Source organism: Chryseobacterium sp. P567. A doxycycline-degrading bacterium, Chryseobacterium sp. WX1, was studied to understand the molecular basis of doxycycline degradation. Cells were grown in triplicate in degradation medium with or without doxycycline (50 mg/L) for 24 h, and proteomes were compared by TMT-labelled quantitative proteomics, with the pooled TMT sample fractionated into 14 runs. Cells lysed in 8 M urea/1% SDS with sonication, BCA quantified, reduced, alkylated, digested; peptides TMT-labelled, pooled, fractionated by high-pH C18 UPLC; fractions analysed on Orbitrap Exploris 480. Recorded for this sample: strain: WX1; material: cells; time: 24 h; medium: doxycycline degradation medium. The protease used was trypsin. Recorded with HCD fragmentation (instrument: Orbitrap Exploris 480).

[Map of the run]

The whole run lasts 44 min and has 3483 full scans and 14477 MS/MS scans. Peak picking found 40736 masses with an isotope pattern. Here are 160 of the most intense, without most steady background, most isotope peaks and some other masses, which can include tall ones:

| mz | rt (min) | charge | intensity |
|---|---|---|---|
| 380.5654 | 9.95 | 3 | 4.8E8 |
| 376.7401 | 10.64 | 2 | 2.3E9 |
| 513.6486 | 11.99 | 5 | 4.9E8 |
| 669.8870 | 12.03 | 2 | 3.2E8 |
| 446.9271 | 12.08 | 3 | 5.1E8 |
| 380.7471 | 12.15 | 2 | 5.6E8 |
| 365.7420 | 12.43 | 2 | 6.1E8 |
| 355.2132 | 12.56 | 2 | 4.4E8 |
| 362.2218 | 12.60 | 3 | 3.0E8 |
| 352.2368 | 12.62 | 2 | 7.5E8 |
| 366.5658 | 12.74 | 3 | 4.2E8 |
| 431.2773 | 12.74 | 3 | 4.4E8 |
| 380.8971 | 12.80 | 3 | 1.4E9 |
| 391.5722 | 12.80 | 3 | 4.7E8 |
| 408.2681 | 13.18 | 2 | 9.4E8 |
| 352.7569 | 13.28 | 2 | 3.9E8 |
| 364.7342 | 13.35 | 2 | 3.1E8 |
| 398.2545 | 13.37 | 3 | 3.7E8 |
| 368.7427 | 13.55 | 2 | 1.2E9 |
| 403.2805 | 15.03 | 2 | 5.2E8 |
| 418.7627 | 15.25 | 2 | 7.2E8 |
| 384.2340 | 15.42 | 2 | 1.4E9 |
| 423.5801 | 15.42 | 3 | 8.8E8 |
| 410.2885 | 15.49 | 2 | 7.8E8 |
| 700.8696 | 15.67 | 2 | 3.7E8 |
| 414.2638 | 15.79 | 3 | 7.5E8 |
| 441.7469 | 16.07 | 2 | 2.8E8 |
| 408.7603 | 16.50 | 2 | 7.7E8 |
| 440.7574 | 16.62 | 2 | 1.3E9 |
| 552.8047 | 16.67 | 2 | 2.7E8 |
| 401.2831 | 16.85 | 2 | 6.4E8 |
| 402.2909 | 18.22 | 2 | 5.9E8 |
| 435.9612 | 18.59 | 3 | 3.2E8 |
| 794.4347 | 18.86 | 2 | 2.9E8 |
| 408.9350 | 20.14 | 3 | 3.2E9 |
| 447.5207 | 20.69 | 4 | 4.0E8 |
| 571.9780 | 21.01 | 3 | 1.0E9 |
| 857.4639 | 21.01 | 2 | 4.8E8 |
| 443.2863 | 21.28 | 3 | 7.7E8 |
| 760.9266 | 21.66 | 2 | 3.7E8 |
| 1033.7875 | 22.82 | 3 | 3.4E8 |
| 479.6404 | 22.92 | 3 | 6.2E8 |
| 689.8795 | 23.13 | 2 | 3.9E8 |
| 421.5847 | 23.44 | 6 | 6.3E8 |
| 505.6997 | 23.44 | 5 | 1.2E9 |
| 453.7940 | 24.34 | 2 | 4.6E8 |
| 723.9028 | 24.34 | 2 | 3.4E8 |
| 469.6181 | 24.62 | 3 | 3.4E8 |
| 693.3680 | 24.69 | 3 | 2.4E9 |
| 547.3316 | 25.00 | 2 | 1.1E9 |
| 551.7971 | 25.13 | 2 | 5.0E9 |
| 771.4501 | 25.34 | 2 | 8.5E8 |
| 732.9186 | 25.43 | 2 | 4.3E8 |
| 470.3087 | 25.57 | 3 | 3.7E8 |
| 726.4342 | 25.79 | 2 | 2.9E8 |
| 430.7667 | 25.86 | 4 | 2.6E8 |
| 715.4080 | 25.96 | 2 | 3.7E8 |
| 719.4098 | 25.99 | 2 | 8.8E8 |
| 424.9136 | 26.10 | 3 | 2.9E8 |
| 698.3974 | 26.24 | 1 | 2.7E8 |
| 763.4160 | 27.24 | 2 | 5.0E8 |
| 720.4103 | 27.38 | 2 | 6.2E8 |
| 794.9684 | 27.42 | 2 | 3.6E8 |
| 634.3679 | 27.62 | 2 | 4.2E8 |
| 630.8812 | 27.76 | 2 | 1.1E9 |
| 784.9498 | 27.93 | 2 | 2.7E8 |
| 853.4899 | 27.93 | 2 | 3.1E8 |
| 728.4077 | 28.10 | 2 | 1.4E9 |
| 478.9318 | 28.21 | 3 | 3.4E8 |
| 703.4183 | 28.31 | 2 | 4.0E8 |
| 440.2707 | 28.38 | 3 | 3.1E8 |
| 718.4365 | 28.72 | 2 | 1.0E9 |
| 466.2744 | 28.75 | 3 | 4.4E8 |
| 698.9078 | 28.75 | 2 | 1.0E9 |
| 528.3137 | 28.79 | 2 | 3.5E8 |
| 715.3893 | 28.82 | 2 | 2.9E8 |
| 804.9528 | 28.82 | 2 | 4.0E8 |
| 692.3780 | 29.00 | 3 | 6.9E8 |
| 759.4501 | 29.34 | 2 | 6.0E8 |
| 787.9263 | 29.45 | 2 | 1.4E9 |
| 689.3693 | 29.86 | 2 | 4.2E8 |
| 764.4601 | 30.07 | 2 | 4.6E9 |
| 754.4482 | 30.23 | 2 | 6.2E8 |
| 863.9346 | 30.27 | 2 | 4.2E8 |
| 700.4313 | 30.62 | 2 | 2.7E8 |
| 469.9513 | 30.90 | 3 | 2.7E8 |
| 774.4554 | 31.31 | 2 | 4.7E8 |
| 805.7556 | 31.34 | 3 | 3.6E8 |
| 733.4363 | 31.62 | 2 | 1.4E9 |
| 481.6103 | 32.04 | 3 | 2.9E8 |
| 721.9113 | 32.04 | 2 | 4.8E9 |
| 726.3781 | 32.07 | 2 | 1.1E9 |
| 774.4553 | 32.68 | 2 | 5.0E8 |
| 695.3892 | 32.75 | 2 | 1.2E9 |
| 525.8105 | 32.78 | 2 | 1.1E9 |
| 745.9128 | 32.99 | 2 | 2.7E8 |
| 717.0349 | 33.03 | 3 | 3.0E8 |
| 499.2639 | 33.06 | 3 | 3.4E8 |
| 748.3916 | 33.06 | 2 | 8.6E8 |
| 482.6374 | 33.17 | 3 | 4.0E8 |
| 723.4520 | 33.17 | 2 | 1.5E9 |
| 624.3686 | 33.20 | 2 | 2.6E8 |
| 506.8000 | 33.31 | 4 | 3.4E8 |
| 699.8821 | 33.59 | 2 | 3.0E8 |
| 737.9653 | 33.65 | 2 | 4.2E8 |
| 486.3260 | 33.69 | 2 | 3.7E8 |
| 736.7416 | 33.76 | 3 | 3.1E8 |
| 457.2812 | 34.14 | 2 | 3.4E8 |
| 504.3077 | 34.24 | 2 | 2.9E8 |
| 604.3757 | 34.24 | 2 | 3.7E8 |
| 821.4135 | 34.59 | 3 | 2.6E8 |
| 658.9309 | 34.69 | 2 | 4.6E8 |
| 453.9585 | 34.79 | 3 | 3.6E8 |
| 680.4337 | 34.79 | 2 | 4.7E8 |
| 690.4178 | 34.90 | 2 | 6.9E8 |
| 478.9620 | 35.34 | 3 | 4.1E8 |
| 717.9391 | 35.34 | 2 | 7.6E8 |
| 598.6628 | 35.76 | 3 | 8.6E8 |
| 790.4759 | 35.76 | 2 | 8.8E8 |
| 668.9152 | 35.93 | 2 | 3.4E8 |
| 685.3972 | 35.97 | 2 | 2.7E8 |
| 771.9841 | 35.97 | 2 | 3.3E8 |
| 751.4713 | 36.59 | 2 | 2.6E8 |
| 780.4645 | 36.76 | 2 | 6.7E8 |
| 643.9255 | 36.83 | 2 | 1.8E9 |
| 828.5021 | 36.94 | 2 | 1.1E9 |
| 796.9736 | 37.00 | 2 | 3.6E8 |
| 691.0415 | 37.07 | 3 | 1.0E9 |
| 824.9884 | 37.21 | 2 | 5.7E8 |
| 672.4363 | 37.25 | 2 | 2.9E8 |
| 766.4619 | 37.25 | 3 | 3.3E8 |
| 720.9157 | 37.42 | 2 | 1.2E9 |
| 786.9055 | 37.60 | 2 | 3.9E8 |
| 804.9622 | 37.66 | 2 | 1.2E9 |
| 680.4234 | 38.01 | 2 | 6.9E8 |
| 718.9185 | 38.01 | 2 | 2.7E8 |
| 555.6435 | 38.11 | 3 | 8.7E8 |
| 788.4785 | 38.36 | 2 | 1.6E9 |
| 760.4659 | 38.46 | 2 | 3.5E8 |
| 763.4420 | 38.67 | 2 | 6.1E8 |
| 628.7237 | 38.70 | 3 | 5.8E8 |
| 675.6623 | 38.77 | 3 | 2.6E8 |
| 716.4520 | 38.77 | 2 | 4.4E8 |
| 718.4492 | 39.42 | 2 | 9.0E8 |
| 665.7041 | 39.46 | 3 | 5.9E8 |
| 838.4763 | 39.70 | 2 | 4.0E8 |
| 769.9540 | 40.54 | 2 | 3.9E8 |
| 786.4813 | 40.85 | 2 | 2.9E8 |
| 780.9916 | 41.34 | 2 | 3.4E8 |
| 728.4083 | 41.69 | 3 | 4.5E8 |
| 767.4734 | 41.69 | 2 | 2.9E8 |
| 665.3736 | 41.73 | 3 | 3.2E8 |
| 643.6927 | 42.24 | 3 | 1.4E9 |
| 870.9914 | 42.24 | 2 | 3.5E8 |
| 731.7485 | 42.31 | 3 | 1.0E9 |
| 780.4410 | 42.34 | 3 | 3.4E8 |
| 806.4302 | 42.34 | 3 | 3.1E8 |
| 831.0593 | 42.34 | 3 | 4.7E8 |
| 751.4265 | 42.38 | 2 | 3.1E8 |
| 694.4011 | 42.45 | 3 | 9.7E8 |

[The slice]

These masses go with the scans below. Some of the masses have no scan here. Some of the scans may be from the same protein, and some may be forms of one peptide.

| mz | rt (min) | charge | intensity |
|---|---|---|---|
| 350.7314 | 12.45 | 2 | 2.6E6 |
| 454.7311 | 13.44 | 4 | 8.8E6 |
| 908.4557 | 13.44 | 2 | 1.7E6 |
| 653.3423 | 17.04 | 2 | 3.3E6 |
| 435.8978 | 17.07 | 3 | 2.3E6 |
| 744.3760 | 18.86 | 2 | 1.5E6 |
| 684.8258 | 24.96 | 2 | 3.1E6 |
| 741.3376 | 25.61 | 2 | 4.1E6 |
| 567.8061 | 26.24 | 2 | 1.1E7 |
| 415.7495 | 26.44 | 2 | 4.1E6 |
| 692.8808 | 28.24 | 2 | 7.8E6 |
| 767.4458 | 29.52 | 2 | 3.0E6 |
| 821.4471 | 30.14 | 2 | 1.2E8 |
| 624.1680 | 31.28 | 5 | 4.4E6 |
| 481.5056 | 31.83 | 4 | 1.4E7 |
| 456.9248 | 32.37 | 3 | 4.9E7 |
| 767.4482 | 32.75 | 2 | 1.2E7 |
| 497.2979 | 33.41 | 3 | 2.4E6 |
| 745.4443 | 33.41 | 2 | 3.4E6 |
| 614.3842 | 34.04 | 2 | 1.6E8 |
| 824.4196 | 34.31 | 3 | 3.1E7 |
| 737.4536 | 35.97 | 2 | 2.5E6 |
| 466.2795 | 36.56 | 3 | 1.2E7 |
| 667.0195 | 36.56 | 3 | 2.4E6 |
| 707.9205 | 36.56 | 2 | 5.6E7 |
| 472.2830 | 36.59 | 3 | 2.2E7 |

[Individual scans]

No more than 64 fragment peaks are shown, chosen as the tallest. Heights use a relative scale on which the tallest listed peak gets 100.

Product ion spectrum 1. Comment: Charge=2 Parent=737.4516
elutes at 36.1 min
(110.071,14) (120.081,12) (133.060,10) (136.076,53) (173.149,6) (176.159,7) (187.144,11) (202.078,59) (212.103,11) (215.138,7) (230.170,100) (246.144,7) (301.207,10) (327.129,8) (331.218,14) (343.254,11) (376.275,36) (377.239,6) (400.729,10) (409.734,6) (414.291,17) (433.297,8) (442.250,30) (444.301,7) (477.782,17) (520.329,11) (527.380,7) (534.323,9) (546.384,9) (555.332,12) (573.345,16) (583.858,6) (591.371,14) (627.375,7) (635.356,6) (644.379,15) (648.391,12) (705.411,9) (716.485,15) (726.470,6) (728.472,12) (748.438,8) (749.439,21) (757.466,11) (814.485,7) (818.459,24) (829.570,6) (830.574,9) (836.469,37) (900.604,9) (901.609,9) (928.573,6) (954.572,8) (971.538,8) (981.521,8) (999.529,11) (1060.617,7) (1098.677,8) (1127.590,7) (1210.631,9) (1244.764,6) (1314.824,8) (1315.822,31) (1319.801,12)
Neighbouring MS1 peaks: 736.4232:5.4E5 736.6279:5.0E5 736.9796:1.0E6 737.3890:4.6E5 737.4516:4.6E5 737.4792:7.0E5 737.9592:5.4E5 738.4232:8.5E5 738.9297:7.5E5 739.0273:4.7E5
Best candidate: (tmt)-ALIQALDSGK(tmt) 90%
From: 3-phosphoglycerate dehydrogenase (EU348_09225, A0A411DM41, Chryseobacterium indologenes)
Peak annotations: 230.170 is tag ion, 301.207 is b1, 376.275 is y1, 414.291 is b2, 433.297 is y2, 520.329 is y3, 527.380 is b3, 635.356 is y4, 726.470 is b5, 748.438 is y5, 1060.617 is y8

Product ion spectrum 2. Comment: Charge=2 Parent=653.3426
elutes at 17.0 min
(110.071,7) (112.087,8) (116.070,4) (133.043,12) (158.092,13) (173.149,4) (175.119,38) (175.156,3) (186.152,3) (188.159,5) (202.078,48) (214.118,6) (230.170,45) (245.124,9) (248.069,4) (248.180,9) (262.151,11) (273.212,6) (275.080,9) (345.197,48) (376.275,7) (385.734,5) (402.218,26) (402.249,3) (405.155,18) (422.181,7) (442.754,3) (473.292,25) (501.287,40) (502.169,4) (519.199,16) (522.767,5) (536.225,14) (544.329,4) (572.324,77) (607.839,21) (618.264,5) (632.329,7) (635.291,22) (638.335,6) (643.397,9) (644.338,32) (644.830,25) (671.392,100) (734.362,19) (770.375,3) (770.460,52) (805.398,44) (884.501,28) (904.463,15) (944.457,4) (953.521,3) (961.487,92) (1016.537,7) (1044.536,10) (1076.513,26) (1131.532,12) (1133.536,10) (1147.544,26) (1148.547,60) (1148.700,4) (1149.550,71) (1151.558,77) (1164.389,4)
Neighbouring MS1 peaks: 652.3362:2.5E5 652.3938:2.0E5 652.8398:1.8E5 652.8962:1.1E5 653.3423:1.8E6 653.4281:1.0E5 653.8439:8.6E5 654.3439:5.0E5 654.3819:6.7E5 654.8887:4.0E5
Best candidate: (tmt)-DGVAVVNC(cam)SR 99%
From: 3-phosphoglycerate dehydrogenase (EU348_09225, A0A411DM41, Chryseobacterium indologenes)
Peak annotations: 112.087 is immonium R-NH3, 133.043 is immonium C(cam), 158.092 is y1-NH3, 175.119 is y1, 214.118 is internal-VN, 230.170 is tag ion, 245.124 is y2-NH3, 248.069 is internal-C(cam)S, 262.151 is y2, 275.080 is internal-NC(cam), 345.197 is b1, 402.218 is b2, 405.155 is y3-NH3, 422.181 is y3, 473.292 is a3, 501.287 is b3, 519.199 is y4-NH3, 536.225 is y4, 544.329 is a4, 572.324 is b4, 618.264 is y5-NH3, 635.291 is y5, 643.397 is a5, 644.338 is precursor-H2O(2+), 644.830 is precursor-NH3(2+), 671.392 is b5, 734.362 is y6, 770.460 is b6, 805.398 is y7, 884.501 is b7, 904.463 is y8, 944.457 is y9-NH3, 961.487 is y9, 1016.537 is a8, 1044.536 is b8

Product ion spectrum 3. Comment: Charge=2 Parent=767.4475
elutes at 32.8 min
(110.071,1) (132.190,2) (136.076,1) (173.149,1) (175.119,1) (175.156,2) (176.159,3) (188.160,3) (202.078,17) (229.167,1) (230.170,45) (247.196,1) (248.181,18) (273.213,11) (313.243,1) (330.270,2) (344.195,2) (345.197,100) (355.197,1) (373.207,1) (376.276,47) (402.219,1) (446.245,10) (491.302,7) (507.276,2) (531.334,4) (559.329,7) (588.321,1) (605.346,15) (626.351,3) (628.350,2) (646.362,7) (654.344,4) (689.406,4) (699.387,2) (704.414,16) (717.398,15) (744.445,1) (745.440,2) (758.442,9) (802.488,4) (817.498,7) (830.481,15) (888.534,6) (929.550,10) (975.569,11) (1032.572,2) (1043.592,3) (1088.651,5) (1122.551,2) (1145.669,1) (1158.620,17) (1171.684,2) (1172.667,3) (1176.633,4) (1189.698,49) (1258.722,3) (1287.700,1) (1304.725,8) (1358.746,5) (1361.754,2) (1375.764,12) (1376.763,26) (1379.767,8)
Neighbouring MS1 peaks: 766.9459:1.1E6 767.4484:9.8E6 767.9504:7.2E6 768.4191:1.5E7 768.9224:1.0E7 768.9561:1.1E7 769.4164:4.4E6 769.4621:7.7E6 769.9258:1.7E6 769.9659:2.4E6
Best candidate: (tmt)-N(deam)TISAIVNDK(tmt) 99%
From: Threonine--tRNA ligase (thrS, A0A411DN11, Chryseobacterium indologenes)
Peak annotations: 230.170 is tag ion, 345.197 is b1, 373.207 is internal-TISA, 376.276 is y1, 446.245 is b2, 491.302 is y2, 531.334 is a3, 559.329 is b3, 588.321 is y3-NH3, 605.346 is y3, 628.350 is b4-H2O, 646.362 is b4, 689.406 is a5, 699.387 is b5-H2O, 704.414 is y4, 717.398 is b5, 758.442 is precursor-H2O(2+), 802.488 is a6, 817.498 is y5, 830.481 is b6, 888.534 is y6, 929.550 is b7, 975.569 is y7, 1043.592 is b8, 1088.651 is y8, 1158.620 is b9, 1171.684 is y9-H2O, 1172.667 is y9-NH3, 1189.698 is y9

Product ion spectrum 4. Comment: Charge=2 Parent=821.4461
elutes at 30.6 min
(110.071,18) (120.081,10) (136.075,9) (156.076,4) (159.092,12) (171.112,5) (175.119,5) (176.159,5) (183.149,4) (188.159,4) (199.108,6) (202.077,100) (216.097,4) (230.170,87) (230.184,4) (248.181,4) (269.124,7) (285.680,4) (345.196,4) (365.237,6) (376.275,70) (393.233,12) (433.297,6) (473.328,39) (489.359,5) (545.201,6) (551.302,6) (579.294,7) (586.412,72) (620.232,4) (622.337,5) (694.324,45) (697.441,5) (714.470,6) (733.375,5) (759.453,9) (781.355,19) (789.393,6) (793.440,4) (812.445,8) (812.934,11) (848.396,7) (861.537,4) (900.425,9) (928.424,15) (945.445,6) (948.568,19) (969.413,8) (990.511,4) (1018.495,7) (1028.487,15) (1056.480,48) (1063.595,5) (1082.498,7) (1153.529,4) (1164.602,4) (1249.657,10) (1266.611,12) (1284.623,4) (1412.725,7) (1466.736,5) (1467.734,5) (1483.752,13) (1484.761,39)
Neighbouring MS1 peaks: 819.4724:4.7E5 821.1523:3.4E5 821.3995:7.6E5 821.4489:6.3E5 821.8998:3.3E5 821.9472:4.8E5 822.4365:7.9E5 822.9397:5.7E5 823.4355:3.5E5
Best candidate: (tmt)-YGEDSFQPIK(tmt) 99%
From: Threonine--tRNA ligase (thrS, A0A411DN11, Chryseobacterium indologenes)
Peak annotations: 120.081 is immonium F, 136.075 is immonium Y, 230.170 is tag ion, 365.237 is a1, 376.275 is y1, 393.233 is b1, 489.359 is y2, 551.302 is a3, 579.294 is b3, 586.412 is y3, 694.324 is b4, 697.441 is y4-NH3, 714.470 is y4, 781.355 is b5, 812.445 is precursor-H2O(2+), 812.934 is precursor-NH3(2+), 861.537 is y5, 900.425 is a6, 928.424 is b6, 948.568 is y6, 1028.487 is a7, 1056.480 is b7, 1063.595 is y7, 1153.529 is b8, 1249.657 is y9, 1266.611 is b9

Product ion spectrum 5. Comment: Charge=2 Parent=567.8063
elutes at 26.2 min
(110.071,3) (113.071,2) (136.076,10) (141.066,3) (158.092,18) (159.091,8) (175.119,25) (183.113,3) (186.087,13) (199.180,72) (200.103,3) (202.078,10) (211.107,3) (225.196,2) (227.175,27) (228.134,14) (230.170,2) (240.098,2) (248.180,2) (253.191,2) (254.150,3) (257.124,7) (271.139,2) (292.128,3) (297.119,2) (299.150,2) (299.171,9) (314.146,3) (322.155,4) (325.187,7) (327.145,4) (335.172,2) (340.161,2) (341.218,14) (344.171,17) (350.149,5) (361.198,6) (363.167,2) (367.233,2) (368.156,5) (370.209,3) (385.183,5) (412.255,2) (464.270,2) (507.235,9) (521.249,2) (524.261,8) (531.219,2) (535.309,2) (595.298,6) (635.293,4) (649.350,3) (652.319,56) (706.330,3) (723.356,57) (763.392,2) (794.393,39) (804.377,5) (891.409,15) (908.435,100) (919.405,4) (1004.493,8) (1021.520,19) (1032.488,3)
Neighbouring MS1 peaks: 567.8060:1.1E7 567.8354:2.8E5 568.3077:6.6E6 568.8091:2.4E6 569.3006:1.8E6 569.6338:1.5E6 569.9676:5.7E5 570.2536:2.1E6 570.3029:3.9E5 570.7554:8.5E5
Best candidate: ILNAAGAYWR 99%
From: Threonine--tRNA ligase (thrS, A0A411DN11, Chryseobacterium indologenes)
Peak annotations: 136.076 is immonium Y, 158.092 is y1-NH3, 159.091 is immonium W, 175.119 is y1, 186.087 is internal-NA, 199.180 is a2, 200.103 is internal-AAG, 227.175 is b2, 228.134 is internal-LN, 257.124 is internal-NAA, 271.139 is internal-AAGA, 292.128 is internal-GAY, 299.171 is internal-LNA, 314.146 is internal-NAAG, 322.155 is internal-YW-CO, 341.218 is b3, 344.171 is y2-NH3, 350.149 is internal-YW, 361.198 is y2, 363.167 is internal-AGAY, 370.209 is internal-LNAA, 412.255 is b4, 507.235 is y3-NH3, 524.261 is y3, 595.298 is y4, 635.293 is y5-NH3, 652.319 is y5, 706.330 is y6-NH3, 723.356 is y6, 794.393 is y7, 891.409 is y8-NH3, 908.435 is y8, 1004.493 is y9-NH3, 1021.520 is y9

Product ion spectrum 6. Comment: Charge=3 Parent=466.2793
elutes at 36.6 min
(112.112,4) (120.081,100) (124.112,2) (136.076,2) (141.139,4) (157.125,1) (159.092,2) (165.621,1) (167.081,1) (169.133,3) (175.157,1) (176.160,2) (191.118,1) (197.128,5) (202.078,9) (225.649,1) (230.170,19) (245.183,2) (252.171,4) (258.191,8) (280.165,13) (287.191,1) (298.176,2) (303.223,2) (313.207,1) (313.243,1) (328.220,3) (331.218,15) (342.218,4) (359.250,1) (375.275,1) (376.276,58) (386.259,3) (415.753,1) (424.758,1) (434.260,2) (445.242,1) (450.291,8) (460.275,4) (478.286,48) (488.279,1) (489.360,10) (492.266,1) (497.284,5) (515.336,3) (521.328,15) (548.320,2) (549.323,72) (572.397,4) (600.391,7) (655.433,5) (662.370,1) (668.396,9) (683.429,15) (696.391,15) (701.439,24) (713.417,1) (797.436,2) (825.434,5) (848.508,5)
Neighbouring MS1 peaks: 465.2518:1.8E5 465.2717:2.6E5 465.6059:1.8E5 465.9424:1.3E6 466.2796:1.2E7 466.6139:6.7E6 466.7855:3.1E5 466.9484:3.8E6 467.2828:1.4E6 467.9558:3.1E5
Best candidate: (tmt)-TFAFET(-h2o)LK(tmt) 90%
From: Hydrolase (EU348_21480, A0A411DTB7, Chryseobacterium indologenes)
Peak annotations: 120.081 is immonium F, 169.133 is internal-T(-h2o)L-CO, 197.128 is internal-T(-h2o)L, 230.170 is tag ion, 245.183 is y2(2+), 303.223 is a1, 331.218 is b1, 342.218 is y4-H2O(2+), 359.250 is y1-NH3, 376.276 is y1, 415.753 is y5-H2O(2+), 424.758 is y5(2+), 450.291 is a2, 460.275 is y6(2+), 478.286 is b2, 489.360 is y2, 521.328 is a3, 549.323 is b3, 572.397 is y3, 668.396 is a4, 683.429 is y4-H2O, 696.391 is b4, 701.439 is y4, 797.436 is a5, 825.434 is b5, 848.508 is y5

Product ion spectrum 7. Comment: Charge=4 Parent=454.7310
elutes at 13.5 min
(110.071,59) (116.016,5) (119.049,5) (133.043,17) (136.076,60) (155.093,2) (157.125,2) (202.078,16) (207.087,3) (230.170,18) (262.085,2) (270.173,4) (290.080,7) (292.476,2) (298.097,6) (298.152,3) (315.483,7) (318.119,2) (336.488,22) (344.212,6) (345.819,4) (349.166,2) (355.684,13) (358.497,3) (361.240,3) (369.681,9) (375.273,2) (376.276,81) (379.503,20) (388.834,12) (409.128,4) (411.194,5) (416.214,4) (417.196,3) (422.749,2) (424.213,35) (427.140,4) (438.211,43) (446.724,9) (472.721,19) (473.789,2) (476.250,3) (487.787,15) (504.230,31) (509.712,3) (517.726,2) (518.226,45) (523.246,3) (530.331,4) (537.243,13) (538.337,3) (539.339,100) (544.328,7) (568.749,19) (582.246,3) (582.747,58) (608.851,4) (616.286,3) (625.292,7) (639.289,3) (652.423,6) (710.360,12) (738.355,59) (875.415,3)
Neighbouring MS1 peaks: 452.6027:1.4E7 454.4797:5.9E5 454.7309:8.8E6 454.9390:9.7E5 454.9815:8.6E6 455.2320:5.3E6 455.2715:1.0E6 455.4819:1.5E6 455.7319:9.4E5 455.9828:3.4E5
Best candidate: (tmt)-NC(cam)PHHC(cam)EIYK(tmt) 99%
From: Threonine--tRNA ligase (thrS, A0A411DN11, Chryseobacterium indologenes)
Peak annotations: 110.071 is immonium H, 133.043 is immonium C(cam), 136.076 is immonium Y, 230.170 is tag ion, 262.085 is internal-C(cam)E-CO, 270.173 is y2(2+), 290.080 is internal-C(cam)E, 292.476 is b5(3+), 298.097 is internal-HC(cam), 344.212 is b1, 345.819 is b6(3+), 369.681 is b4(2+), 376.276 is y1, 388.834 is b7(3+), 409.128 is internal-HC(cam)E-H2O, 427.140 is internal-HC(cam)E, 438.211 is b5(2+), 476.250 is a2, 509.712 is b6-NH3(2+), 518.226 is b6(2+), 539.339 is y2, 582.747 is b7(2+), 639.289 is b8(2+), 652.423 is y3, 710.360 is a4, 738.355 is b4, 875.415 is b5

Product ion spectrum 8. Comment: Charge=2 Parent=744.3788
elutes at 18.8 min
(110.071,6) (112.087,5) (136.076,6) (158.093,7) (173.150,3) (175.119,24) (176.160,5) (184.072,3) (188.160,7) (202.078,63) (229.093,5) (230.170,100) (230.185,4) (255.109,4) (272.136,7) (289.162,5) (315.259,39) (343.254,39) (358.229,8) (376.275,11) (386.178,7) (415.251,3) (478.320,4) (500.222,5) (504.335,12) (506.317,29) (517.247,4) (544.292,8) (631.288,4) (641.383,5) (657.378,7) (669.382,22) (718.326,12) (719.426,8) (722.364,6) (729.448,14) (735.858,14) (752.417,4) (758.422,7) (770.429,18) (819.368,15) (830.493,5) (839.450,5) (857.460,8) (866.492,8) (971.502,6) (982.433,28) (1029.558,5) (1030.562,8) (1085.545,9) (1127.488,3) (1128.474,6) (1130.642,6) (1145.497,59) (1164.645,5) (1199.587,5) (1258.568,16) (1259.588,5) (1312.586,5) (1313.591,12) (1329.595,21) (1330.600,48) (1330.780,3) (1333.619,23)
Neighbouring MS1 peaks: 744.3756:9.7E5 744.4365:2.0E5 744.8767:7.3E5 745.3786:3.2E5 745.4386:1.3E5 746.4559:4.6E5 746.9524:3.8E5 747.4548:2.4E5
Best candidate: (tmt)-IYYTSNNNNR 99%
From: DUF4290 domain-containing protein (EU348_05755, A0A411DK45, Chryseobacterium indologenes)
Peak annotations: 112.087 is immonium R-NH3, 136.076 is immonium Y, 158.093 is y1-NH3, 175.119 is y1, 229.093 is internal-NN, 230.170 is tag ion, 272.136 is y2-NH3, 289.162 is y2, 315.259 is a1, 343.254 is b1, 386.178 is y3-NH3, 478.320 is a2, 500.222 is y4-NH3, 506.317 is b2, 517.247 is y4, 631.288 is y5, 641.383 is a3, 669.382 is b3, 718.326 is y6, 735.858 is precursor-NH3(2+), 752.417 is b4-H2O, 770.429 is b4, 819.368 is y7, 839.450 is b5-H2O, 857.460 is b5, 971.502 is b6, 982.433 is y8, 1085.545 is b7, 1127.488 is y9-H2O, 1128.474 is y9-NH3, 1145.497 is y9, 1199.587 is b8

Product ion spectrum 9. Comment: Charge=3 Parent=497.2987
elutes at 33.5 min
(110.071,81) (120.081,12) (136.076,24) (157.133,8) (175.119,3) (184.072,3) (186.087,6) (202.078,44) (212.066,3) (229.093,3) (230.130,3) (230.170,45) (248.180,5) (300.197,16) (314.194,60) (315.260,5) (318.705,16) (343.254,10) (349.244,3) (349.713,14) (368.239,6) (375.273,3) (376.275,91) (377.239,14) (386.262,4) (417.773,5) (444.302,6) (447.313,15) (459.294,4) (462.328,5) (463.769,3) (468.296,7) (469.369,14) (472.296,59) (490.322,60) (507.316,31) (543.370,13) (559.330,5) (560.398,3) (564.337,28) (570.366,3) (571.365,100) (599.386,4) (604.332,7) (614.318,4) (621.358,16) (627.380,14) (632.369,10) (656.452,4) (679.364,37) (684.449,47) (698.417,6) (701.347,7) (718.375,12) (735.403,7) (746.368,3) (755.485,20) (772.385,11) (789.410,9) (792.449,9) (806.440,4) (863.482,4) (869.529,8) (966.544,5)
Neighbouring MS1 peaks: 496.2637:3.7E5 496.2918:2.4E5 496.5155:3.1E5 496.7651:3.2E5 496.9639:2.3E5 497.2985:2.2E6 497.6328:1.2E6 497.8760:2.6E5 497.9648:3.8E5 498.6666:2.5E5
Best candidate: (tmt)-IEVIANNMK(tmt) 99%
From: DUF4290 domain-containing protein (EU348_05755, A0A411DK45, Chryseobacterium indologenes)
Peak annotations: 186.087 is internal-AN, 229.093 is internal-NN, 230.170 is tag ion, 315.260 is a1, 343.254 is b1, 376.275 is y1, 444.302 is a2, 472.296 is b2, 507.316 is y2, 543.370 is a3, 571.365 is b3, 604.332 is y3-NH3, 621.358 is y3, 656.452 is a4, 684.449 is b4, 718.375 is y4-NH3, 735.403 is y4, 755.485 is b5, 789.410 is y5-NH3, 806.440 is y5, 869.529 is b6, 966.544 is b7-NH3

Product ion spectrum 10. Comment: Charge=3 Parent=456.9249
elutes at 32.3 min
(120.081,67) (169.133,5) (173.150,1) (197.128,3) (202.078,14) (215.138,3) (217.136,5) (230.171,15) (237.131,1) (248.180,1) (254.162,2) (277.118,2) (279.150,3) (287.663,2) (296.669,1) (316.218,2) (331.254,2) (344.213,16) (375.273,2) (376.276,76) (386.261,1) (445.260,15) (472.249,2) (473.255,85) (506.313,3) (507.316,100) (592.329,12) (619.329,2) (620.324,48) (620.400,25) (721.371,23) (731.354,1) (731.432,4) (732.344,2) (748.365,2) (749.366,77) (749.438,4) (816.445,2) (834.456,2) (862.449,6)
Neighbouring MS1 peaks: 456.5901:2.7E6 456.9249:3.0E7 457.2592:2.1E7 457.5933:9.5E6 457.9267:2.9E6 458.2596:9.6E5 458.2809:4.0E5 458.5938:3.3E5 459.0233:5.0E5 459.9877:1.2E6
Best candidate: (tmt)-NEFEIMK(tmt) 99%
From: a variant or close relative of 3-phosphoglycerate dehydrogenase (EU348_09225, A0A411DM41, Chryseobacterium indologenes)
Peak annotations: 120.081 is immonium F, 230.171 is tag ion, 254.162 is y2(2+), 277.118 is internal-EF, 316.218 is a1, 344.213 is b1, 376.276 is y1, 445.260 is a2, 473.255 is b2, 507.316 is y2, 592.329 is a3, 620.324 is b3, 620.400 is y3, 721.371 is a4, 731.354 is b4-H2O, 731.432 is y4-H2O, 732.344 is b4-NH3, 749.366 is b4, 749.438 is y4, 834.456 is a5, 862.449 is b5

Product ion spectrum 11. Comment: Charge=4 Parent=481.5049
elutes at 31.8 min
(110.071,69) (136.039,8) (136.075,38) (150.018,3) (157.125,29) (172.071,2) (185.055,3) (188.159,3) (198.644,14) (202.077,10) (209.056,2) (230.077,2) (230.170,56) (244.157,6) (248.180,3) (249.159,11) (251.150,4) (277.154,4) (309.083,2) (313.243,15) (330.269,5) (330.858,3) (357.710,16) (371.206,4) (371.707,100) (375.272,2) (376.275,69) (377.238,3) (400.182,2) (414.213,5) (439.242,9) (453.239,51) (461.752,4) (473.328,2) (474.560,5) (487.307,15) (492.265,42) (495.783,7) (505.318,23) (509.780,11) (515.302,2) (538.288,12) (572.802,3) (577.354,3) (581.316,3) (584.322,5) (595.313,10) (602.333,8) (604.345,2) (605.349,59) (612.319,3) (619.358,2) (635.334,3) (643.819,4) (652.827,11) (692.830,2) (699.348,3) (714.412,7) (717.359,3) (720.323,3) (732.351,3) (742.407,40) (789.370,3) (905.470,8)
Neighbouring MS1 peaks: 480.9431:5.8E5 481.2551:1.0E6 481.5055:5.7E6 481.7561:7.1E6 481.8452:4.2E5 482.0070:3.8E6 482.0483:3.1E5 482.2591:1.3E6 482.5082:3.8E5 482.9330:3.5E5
Best candidate: (tmt)-FDLHYIGNDNEK(tmt) 99%
From: Threonine--tRNA ligase (thrS, A0A411DN11, Chryseobacterium indologenes)
Peak annotations: 110.071 is immonium H, 136.075 is immonium Y, 172.071 is internal-GN, 230.077 is internal-ND, 230.170 is tag ion, 244.157 is y2-H2O(2+), 249.159 is internal-YI-CO, 251.150 is internal-LH, 277.154 is internal-YI, 371.707 is b4(2+), 376.275 is y1, 377.238 is b1, 400.182 is internal-IGND, 414.213 is internal-LHY, 453.239 is b5(2+), 487.307 is y2-H2O, 492.265 is b2, 505.318 is y2, 509.780 is b6(2+), 538.288 is b7(2+), 577.354 is a3, 595.313 is b8(2+), 602.333 is y3-NH3, 605.349 is b3, 619.358 is y3, 643.819 is b9-H2O(2+), 652.827 is b9(2+), 714.412 is a4, 717.359 is y4-NH3, 742.407 is b4, 905.470 is b5

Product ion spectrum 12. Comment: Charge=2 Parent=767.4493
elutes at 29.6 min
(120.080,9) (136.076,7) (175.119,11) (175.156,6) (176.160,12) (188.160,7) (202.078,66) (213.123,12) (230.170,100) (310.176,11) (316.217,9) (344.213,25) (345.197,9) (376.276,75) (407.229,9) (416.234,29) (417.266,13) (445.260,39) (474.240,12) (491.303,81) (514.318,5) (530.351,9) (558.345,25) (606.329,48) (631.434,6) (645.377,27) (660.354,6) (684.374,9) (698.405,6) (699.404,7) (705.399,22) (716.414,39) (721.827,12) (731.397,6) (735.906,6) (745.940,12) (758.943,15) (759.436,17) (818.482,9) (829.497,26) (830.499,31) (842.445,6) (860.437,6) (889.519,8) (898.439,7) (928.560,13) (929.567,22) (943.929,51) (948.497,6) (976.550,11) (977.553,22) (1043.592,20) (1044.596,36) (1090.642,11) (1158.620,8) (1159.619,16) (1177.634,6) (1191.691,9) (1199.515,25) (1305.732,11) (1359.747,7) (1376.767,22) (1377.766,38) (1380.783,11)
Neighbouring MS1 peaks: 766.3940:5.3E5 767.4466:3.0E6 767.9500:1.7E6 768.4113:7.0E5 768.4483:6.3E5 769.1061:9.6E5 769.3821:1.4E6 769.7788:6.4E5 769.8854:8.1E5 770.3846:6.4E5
Same precursor as scan 3, but 3 min earlier. A modification may sit on another residue here, which would move the fragments between the two sites. The peaks in common include that scan's b8, b9, y1 and y2.
Best candidate: (tmt)-NTISAIVN(deam)DK(tmt) 99%
From: Threonine--tRNA ligase (thrS, A0A411DN11, Chryseobacterium indologenes)
Peak annotations: 230.170 is tag ion, 316.217 is a1, 344.213 is b1, 376.276 is y1, 417.266 is a2, 445.260 is b2, 491.303 is y2, 530.351 is a3, 558.345 is b3, 606.329 is y3, 645.377 is b4, 698.405 is b5-H2O, 705.399 is y4, 716.414 is b5, 818.482 is y5, 829.497 is b6, 889.519 is y6, 928.560 is b7, 976.550 is y7, 1043.592 is b8, 1158.620 is b9

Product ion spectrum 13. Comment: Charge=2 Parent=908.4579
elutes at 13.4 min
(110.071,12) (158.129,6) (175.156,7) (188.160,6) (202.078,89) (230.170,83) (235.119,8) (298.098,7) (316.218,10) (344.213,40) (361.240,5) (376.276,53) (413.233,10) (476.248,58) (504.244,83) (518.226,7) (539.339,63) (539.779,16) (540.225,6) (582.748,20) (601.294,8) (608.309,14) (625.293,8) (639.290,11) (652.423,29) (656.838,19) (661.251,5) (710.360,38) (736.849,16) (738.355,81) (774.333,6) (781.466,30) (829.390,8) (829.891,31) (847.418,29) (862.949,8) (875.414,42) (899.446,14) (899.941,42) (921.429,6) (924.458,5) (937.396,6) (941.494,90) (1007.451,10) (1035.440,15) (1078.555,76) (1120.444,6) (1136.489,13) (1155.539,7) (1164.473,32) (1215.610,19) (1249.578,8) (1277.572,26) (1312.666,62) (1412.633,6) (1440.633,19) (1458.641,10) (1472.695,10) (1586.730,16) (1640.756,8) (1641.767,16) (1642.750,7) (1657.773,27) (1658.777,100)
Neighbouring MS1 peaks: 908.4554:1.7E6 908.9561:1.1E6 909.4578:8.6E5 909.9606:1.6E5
Same neutral mass as scan 7, at another charge and at about the same time. The peaks in common include scan 7's b4, b5, b6(2+), b7(2+), b8(2+), y1, y2 and y3.
Best candidate: (tmt)-NC(cam)PHHC(cam)EIYK(tmt) 99%
From: Threonine--tRNA ligase (thrS, A0A411DN11, Chryseobacterium indologenes)
Peak annotations: 110.071 is immonium H, 230.170 is tag ion, 235.119 is internal-PH, 298.098 is internal-HC(cam), 316.218 is a1, 344.213 is b1, 376.276 is y1, 476.248 is a2, 504.244 is b2, 518.226 is b6(2+), 539.339 is y2, 539.779 is y6(2+), 540.225 is internal-HC(cam)EI, 582.748 is b7(2+), 601.294 is b3, 608.309 is y7(2+), 639.290 is b8(2+), 652.423 is y3, 656.838 is y8(2+), 661.251 is internal-PHHC(cam)E, 710.360 is a4, 736.849 is y9(2+), 738.355 is b4, 774.333 is internal-PHHC(cam)EI, 781.466 is y4, 847.418 is a5, 875.414 is b5, 899.446 is precursor-H2O(2+), 899.941 is precursor-NH3(2+), 941.494 is y5, 1007.451 is a6, 1035.440 is b6, 1078.555 is y6, 1215.610 is y7, 1249.578 is a8, 1277.572 is b8, 1312.666 is y8, 1412.633 is a9, 1440.633 is b9, 1472.695 is y9

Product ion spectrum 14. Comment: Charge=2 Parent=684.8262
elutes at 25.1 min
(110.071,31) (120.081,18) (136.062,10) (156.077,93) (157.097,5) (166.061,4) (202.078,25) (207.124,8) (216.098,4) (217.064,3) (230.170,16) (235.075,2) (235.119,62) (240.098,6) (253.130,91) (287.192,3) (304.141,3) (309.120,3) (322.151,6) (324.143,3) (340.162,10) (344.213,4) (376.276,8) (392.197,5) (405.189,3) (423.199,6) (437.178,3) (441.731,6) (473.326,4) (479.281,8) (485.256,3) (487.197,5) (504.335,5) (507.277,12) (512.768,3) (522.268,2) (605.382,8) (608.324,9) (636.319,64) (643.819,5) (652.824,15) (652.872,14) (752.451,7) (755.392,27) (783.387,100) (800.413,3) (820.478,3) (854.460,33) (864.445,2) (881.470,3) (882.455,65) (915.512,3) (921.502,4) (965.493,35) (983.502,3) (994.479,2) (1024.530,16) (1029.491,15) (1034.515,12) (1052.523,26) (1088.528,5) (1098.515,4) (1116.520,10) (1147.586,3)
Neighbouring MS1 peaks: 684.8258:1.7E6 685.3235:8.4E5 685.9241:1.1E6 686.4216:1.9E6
Best candidate: (tmt)-GGYEFVM(ox)SPH 99%
From: Threonine--tRNA ligase (thrS, A0A411DN11, Chryseobacterium indologenes)
Peak annotations: 110.071 is immonium H, 120.081 is immonium F, 156.077 is y1, 217.064 is internal-M(ox)S-H2O, 230.170 is tag ion, 235.075 is internal-M(ox)S, 235.119 is y2-H2O, 253.130 is y2, 287.192 is b1, 322.151 is y3-H2O, 340.162 is y3, 344.213 is b2, 423.199 is y4-CH4SO, 479.281 is a3, 487.197 is y4, 507.277 is b3, 522.268 is y5-CH4SO, 608.324 is a4, 636.319 is b4, 652.824 is precursor-CH4SO(2+), 755.392 is a5, 783.387 is b5, 854.460 is a6, 864.445 is b6-H2O, 882.455 is b6, 965.493 is b7-CH4SO, 1029.491 is b7, 1052.523 is b8-CH4SO, 1088.528 is a8, 1098.515 is b8-H2O, 1116.520 is b8

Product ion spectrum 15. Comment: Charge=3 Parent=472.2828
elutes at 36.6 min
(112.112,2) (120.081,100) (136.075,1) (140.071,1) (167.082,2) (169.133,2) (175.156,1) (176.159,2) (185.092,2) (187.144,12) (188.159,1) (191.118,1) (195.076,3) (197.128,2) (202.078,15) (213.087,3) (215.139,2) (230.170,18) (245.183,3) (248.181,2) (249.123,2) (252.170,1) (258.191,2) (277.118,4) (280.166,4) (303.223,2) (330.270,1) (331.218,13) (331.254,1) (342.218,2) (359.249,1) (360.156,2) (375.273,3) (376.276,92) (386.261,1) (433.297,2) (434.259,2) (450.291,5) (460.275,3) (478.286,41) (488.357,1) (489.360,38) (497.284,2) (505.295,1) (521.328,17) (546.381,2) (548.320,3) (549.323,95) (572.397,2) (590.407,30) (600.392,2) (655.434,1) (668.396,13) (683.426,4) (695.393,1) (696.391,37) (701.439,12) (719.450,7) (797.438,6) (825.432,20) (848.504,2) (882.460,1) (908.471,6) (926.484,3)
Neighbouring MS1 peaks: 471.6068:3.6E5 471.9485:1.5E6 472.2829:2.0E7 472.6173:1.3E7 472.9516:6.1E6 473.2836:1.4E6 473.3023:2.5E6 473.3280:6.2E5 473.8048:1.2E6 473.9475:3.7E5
Compared with scan 6, this peptide measures about 18.01 Da heavier. The peaks in common include that scan's b1, b2, b3, b4, b5, y1, y2 and y2(2+). Shifted by that mass: scan 6's y3 to 590.407, y4 to 719.450.
Best candidate: (tmt)-TFAFETLK(tmt) 98%
From: Hydrolase (EU348_21480, A0A411DTB7, Chryseobacterium indologenes)
Peak annotations: 120.081 is immonium F, 187.144 is internal-TL-CO, 197.128 is internal-TL-H2O, 215.139 is internal-TL, 230.170 is tag ion, 245.183 is y2(2+), 249.123 is internal-FE-CO, 277.118 is internal-FE, 303.223 is a1, 331.218 is b1, 359.249 is y1-NH3, 376.276 is y1, 450.291 is a2, 460.275 is b2-H2O, 478.286 is b2, 489.360 is y2, 521.328 is a3, 549.323 is b3, 572.397 is y3-H2O, 590.407 is y3, 668.396 is a4, 696.391 is b4, 701.439 is y4-H2O, 719.450 is y4, 797.438 is a5, 825.432 is b5, 848.504 is y5-H2O, 908.471 is b6-H2O, 926.484 is b6

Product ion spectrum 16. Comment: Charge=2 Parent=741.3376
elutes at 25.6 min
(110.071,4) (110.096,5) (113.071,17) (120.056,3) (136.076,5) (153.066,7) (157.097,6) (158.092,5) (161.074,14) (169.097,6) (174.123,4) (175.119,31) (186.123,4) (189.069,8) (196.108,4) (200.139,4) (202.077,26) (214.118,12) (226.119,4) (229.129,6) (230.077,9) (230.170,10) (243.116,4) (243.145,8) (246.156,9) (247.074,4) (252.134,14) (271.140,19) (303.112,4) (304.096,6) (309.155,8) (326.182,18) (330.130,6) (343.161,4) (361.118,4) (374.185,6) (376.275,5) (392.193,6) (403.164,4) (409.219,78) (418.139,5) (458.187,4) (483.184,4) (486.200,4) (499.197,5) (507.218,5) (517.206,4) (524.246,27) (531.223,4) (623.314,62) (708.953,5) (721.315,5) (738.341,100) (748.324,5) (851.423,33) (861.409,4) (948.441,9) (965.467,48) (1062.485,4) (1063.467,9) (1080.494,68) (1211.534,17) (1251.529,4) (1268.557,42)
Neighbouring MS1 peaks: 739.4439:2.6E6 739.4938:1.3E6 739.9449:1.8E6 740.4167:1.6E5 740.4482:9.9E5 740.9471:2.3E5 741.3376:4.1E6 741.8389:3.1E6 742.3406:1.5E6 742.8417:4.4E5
Best candidate: GGVGMDNIDVDYAR 99%
From: 3-phosphoglycerate dehydrogenase (EU348_09225, A0A411DM41, Chryseobacterium indologenes)
Peak annotations: 136.076 is immonium Y, 157.097 is internal-GV, 158.092 is y1-NH3, 161.074 is internal-GM-CO, 175.119 is y1, 186.123 is a3, 189.069 is internal-GM, 196.108 is b3-H2O, 214.118 is b3, 229.129 is y2-NH3, 230.077 is internal-DN, 243.145 is a4, 246.156 is y2, 247.074 is internal-MD, 271.140 is b4, 304.096 is internal-GMD, 330.130 is internal-DVD, 343.161 is internal-DNI, 361.118 is internal-MDN, 392.193 is y3-NH3, 403.164 is internal-VGMD, 409.219 is y3, 418.139 is internal-GMDN, 458.187 is internal-DNID, 499.197 is b6-H2O, 507.218 is y4-NH3, 517.206 is b6, 524.246 is y4, 623.314 is y5, 721.315 is y6-NH3, 738.341 is y6, 851.423 is y7, 948.441 is y8-NH3, 965.467 is y8, 1062.485 is y9-H2O, 1063.467 is y9-NH3, 1080.494 is y9, 1211.534 is y10, 1251.529 is y11-NH3, 1268.557 is y11

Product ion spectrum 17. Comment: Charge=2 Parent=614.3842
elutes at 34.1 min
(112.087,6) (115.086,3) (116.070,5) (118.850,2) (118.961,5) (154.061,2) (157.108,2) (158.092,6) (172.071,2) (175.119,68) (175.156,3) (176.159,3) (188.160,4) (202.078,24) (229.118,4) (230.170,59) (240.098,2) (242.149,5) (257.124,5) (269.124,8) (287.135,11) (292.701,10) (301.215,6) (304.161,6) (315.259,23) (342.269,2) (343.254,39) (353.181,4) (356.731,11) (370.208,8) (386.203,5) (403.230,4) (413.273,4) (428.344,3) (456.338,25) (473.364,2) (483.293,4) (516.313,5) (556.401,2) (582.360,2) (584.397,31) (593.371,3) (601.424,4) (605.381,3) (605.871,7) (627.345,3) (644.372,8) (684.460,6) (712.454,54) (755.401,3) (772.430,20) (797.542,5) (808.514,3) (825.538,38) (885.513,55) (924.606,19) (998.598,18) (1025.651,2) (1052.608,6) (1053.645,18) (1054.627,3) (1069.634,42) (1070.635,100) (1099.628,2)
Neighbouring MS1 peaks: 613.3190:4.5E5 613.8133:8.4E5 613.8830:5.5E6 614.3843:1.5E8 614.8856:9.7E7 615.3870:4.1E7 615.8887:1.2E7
Best candidate: (tmt)-IIQQLVER 99%
From: DUF4290 domain-containing protein (EU348_05755, A0A411DK45, Chryseobacterium indologenes)
Peak annotations: 112.087 is immonium R-NH3, 157.108 is y1-H2O, 158.092 is y1-NH3, 175.119 is y1, 229.118 is internal-VE, 230.170 is tag ion, 242.149 is internal-IQ, 257.124 is internal-QQ, 287.135 is y2-NH3, 304.161 is y2, 315.259 is a1, 343.254 is b1, 370.208 is internal-IQQ, 386.203 is y3-NH3, 403.230 is y3, 428.344 is a2, 456.338 is b2, 483.293 is internal-IQQL, 516.313 is y4, 556.401 is a3, 584.397 is b3, 605.381 is precursor-H2O(2+), 605.871 is precursor-NH3(2+), 627.345 is y5-NH3, 644.372 is y5, 684.460 is a4, 712.454 is b4, 755.401 is y6-NH3, 772.430 is y6, 797.542 is a5, 808.514 is b5-NH3, 825.538 is b5, 885.513 is y7, 924.606 is b6, 1025.651 is a7, 1053.645 is b7

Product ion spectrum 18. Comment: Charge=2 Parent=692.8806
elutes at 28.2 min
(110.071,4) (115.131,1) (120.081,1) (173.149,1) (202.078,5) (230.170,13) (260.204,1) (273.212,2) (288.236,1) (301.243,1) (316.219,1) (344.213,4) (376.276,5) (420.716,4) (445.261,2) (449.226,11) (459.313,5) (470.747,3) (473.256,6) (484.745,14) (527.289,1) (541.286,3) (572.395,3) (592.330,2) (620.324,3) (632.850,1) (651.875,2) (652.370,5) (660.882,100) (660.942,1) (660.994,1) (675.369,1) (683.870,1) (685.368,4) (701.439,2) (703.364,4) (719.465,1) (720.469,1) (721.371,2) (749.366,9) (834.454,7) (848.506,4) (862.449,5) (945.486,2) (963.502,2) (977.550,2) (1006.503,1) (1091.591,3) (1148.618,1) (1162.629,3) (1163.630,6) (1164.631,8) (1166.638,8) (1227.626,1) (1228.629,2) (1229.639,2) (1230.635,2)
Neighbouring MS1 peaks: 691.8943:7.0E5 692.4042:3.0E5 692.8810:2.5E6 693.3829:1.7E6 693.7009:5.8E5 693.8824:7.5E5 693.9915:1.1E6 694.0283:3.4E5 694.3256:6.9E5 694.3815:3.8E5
Compared with scan 10, this peptide measures about 15.99 Da heavier. The peaks in common include that scan's b1, b2, b3, b4, b5 and y1.
Best candidate: (tmt)-NEFEIM(ox)K(tmt) 90%
From: a variant or close relative of 3-phosphoglycerate dehydrogenase (EU348_09225, A0A411DM41, Chryseobacterium indologenes)
Peak annotations: 120.081 is immonium F, 230.170 is tag ion, 316.219 is a1, 344.213 is b1, 376.276 is y1, 445.261 is a2, 459.313 is y2-CH4SO, 473.256 is b2, 572.395 is y3-CH4SO, 592.330 is a3, 620.324 is b3, 660.882 is precursor-CH4SO(2+), 683.870 is precursor-H2O(2+), 701.439 is y4-CH4SO, 721.371 is a4, 749.366 is b4, 834.454 is a5, 848.506 is y5-CH4SO, 862.449 is b5, 945.486 is b6-CH4SO, 977.550 is y6-CH4SO

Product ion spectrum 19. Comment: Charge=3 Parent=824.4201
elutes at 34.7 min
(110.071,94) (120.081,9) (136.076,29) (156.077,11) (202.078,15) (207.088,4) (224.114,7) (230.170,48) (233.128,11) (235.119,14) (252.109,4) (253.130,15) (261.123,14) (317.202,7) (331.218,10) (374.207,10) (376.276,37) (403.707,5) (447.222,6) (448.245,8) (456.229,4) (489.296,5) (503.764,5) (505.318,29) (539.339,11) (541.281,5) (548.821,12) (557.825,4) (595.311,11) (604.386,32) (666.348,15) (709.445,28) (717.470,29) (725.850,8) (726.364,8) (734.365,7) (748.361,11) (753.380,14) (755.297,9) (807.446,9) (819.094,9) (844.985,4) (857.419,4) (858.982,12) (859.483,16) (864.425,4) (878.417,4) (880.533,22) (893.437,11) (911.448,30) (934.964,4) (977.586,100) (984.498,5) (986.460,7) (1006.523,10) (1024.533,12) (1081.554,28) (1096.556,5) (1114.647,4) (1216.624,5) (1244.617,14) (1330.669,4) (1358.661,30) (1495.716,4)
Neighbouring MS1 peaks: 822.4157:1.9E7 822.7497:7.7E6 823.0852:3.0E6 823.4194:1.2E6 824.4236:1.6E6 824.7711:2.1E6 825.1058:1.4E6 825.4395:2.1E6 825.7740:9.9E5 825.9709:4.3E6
Best candidate: (tmt)-TPNEGEEFLLK(tmt)PMNC(cam)PH 90%
From: Threonine--tRNA ligase (thrS, A0A411DN11, Chryseobacterium indologenes)
Peak annotations: 110.071 is immonium H, 120.081 is immonium F, 156.077 is y1, 230.170 is tag ion, 235.119 is y2-H2O, 253.130 is y2, 331.218 is b1, 755.297 is y6, 857.419 is b6, 858.982 is b11(2+), 859.483 is b11(2+) M+1, 986.460 is b7

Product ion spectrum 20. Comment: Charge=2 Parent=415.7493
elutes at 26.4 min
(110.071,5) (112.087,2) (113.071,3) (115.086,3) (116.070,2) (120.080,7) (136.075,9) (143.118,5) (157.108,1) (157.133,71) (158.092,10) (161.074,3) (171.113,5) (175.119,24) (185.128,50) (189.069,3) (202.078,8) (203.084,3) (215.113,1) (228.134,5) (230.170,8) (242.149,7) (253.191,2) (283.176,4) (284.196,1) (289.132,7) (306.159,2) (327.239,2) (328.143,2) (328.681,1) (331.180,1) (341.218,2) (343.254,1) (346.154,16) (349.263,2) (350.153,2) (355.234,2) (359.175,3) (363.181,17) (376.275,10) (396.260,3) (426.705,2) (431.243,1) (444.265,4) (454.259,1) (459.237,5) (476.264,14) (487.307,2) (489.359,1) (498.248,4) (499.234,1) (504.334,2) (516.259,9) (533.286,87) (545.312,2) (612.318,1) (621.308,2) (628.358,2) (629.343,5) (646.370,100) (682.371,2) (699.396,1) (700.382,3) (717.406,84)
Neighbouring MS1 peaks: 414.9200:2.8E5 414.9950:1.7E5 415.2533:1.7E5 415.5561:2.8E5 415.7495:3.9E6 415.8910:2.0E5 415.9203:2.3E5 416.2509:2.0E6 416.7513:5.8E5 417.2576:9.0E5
Best candidate: IALGLGMR 99%
From: 3-phosphoglycerate dehydrogenase (EU348_09225, A0A411DM41, Chryseobacterium indologenes)
Peak annotations: 112.087 is immonium R-NH3, 143.118 is internal-LG-CO, 157.108 is y1-H2O, 157.133 is a2, 158.092 is y1-NH3, 161.074 is internal-GM-CO, 171.113 is internal-LG, 175.119 is y1, 185.128 is b2, 189.069 is internal-GM, 228.134 is internal-GLG, 242.149 is internal-ALG, 284.196 is internal-LGL, 289.132 is y2-NH3, 306.159 is y2, 327.239 is a4, 341.218 is internal-LGLG, 346.154 is y3-NH3, 355.234 is b4, 359.175 is internal-GLGM, 363.181 is y3, 459.237 is y4-NH3, 476.264 is y4, 516.259 is y5-NH3, 533.286 is y5, 629.343 is y6-NH3, 646.370 is y6, 700.382 is y7-NH3, 717.406 is y7

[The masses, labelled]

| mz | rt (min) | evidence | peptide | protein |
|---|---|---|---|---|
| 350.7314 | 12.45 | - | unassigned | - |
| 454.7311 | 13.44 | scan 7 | (tmt)-NC(cam)PHHC(cam)EIYK(tmt) | thrS |
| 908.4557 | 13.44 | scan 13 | (tmt)-NC(cam)PHHC(cam)EIYK(tmt) | thrS |
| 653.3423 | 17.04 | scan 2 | (tmt)-DGVAVVNC(cam)SR | 3-phosphoglycerate dehydrogenase (A0A411DM41) |
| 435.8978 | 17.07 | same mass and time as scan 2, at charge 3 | (tmt)-DGVAVVNC(cam)SR | 3-phosphoglycerate dehydrogenase (A0A411DM41) |
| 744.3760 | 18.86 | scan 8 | (tmt)-IYYTSNNNNR | DUF4290 domain-containing protein (A0A411DK45) |
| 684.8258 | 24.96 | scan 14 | (tmt)-GGYEFVM(ox)SPH | thrS |
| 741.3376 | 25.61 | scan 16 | GGVGMDNIDVDYAR | 3-phosphoglycerate dehydrogenase (A0A411DM41) |
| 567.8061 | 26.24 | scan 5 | ILNAAGAYWR | thrS |
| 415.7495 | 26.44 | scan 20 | IALGLGMR | 3-phosphoglycerate dehydrogenase (A0A411DM41) |
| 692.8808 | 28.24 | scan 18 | (tmt)-NEFEIM(ox)K(tmt) | a variant or close relative of 3-phosphoglycerate dehydrogenase (A0A411DM41) |
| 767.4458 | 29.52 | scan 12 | (tmt)-NTISAIVN(deam)DK(tmt) | thrS |
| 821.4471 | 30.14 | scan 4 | (tmt)-YGEDSFQPIK(tmt) | thrS |
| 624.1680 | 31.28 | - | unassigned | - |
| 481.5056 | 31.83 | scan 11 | (tmt)-FDLHYIGNDNEK(tmt) | thrS |
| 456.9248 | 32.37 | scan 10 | (tmt)-NEFEIMK(tmt) | a variant or close relative of 3-phosphoglycerate dehydrogenase (A0A411DM41) |
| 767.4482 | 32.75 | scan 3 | (tmt)-N(deam)TISAIVNDK(tmt) | thrS |
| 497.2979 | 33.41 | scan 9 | (tmt)-IEVIANNMK(tmt) | DUF4290 domain-containing protein (A0A411DK45) |
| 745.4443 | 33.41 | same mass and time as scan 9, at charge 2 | (tmt)-IEVIANNMK(tmt) | DUF4290 domain-containing protein (A0A411DK45) |
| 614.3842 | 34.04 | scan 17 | (tmt)-IIQQLVER | DUF4290 domain-containing protein (A0A411DK45) |
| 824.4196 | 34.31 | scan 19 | (tmt)-TPNEGEEFLLK(tmt)PMNC(cam)PH | thrS |
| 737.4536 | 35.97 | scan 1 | (tmt)-ALIQALDSGK(tmt) | 3-phosphoglycerate dehydrogenase (A0A411DM41) |
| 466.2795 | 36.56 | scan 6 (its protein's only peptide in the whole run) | (tmt)-TFAFET(-h2o)LK(tmt) | Hydrolase (A0A411DTB7) (rests on one peptide) |
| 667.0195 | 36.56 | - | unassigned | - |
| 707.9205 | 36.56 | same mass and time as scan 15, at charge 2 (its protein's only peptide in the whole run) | (tmt)-TFAFETLK(tmt) | Hydrolase (A0A411DTB7) (rests on one peptide) |
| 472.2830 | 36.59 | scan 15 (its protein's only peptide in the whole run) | (tmt)-TFAFETLK(tmt) | Hydrolase (A0A411DTB7) (rests on one peptide) |

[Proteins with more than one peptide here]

- Scans 1, 2, 10, 16, 18 and 20: 5 peptides of 3-phosphoglycerate dehydrogenase (EU348_09225, A0A411DM41, Chryseobacterium indologenes) or of its close relatives.
- Scans 3, 4, 5, 7, 11, 12, 13, 14 and 19: 7 peptides of Threonine--tRNA ligase (thrS, A0A411DN11, Chryseobacterium indologenes). These scans cover residues 34-43, 195-204, 286-295, 311-343 and 498-509 of its 639 residues.
- Scans 8, 9 and 17: 3 peptides of DUF4290 domain-containing protein (EU348_05755, A0A411DK45, Chryseobacterium indologenes). These scans cover residues 18-25, 132-140 and 181-190 of its 220 residues.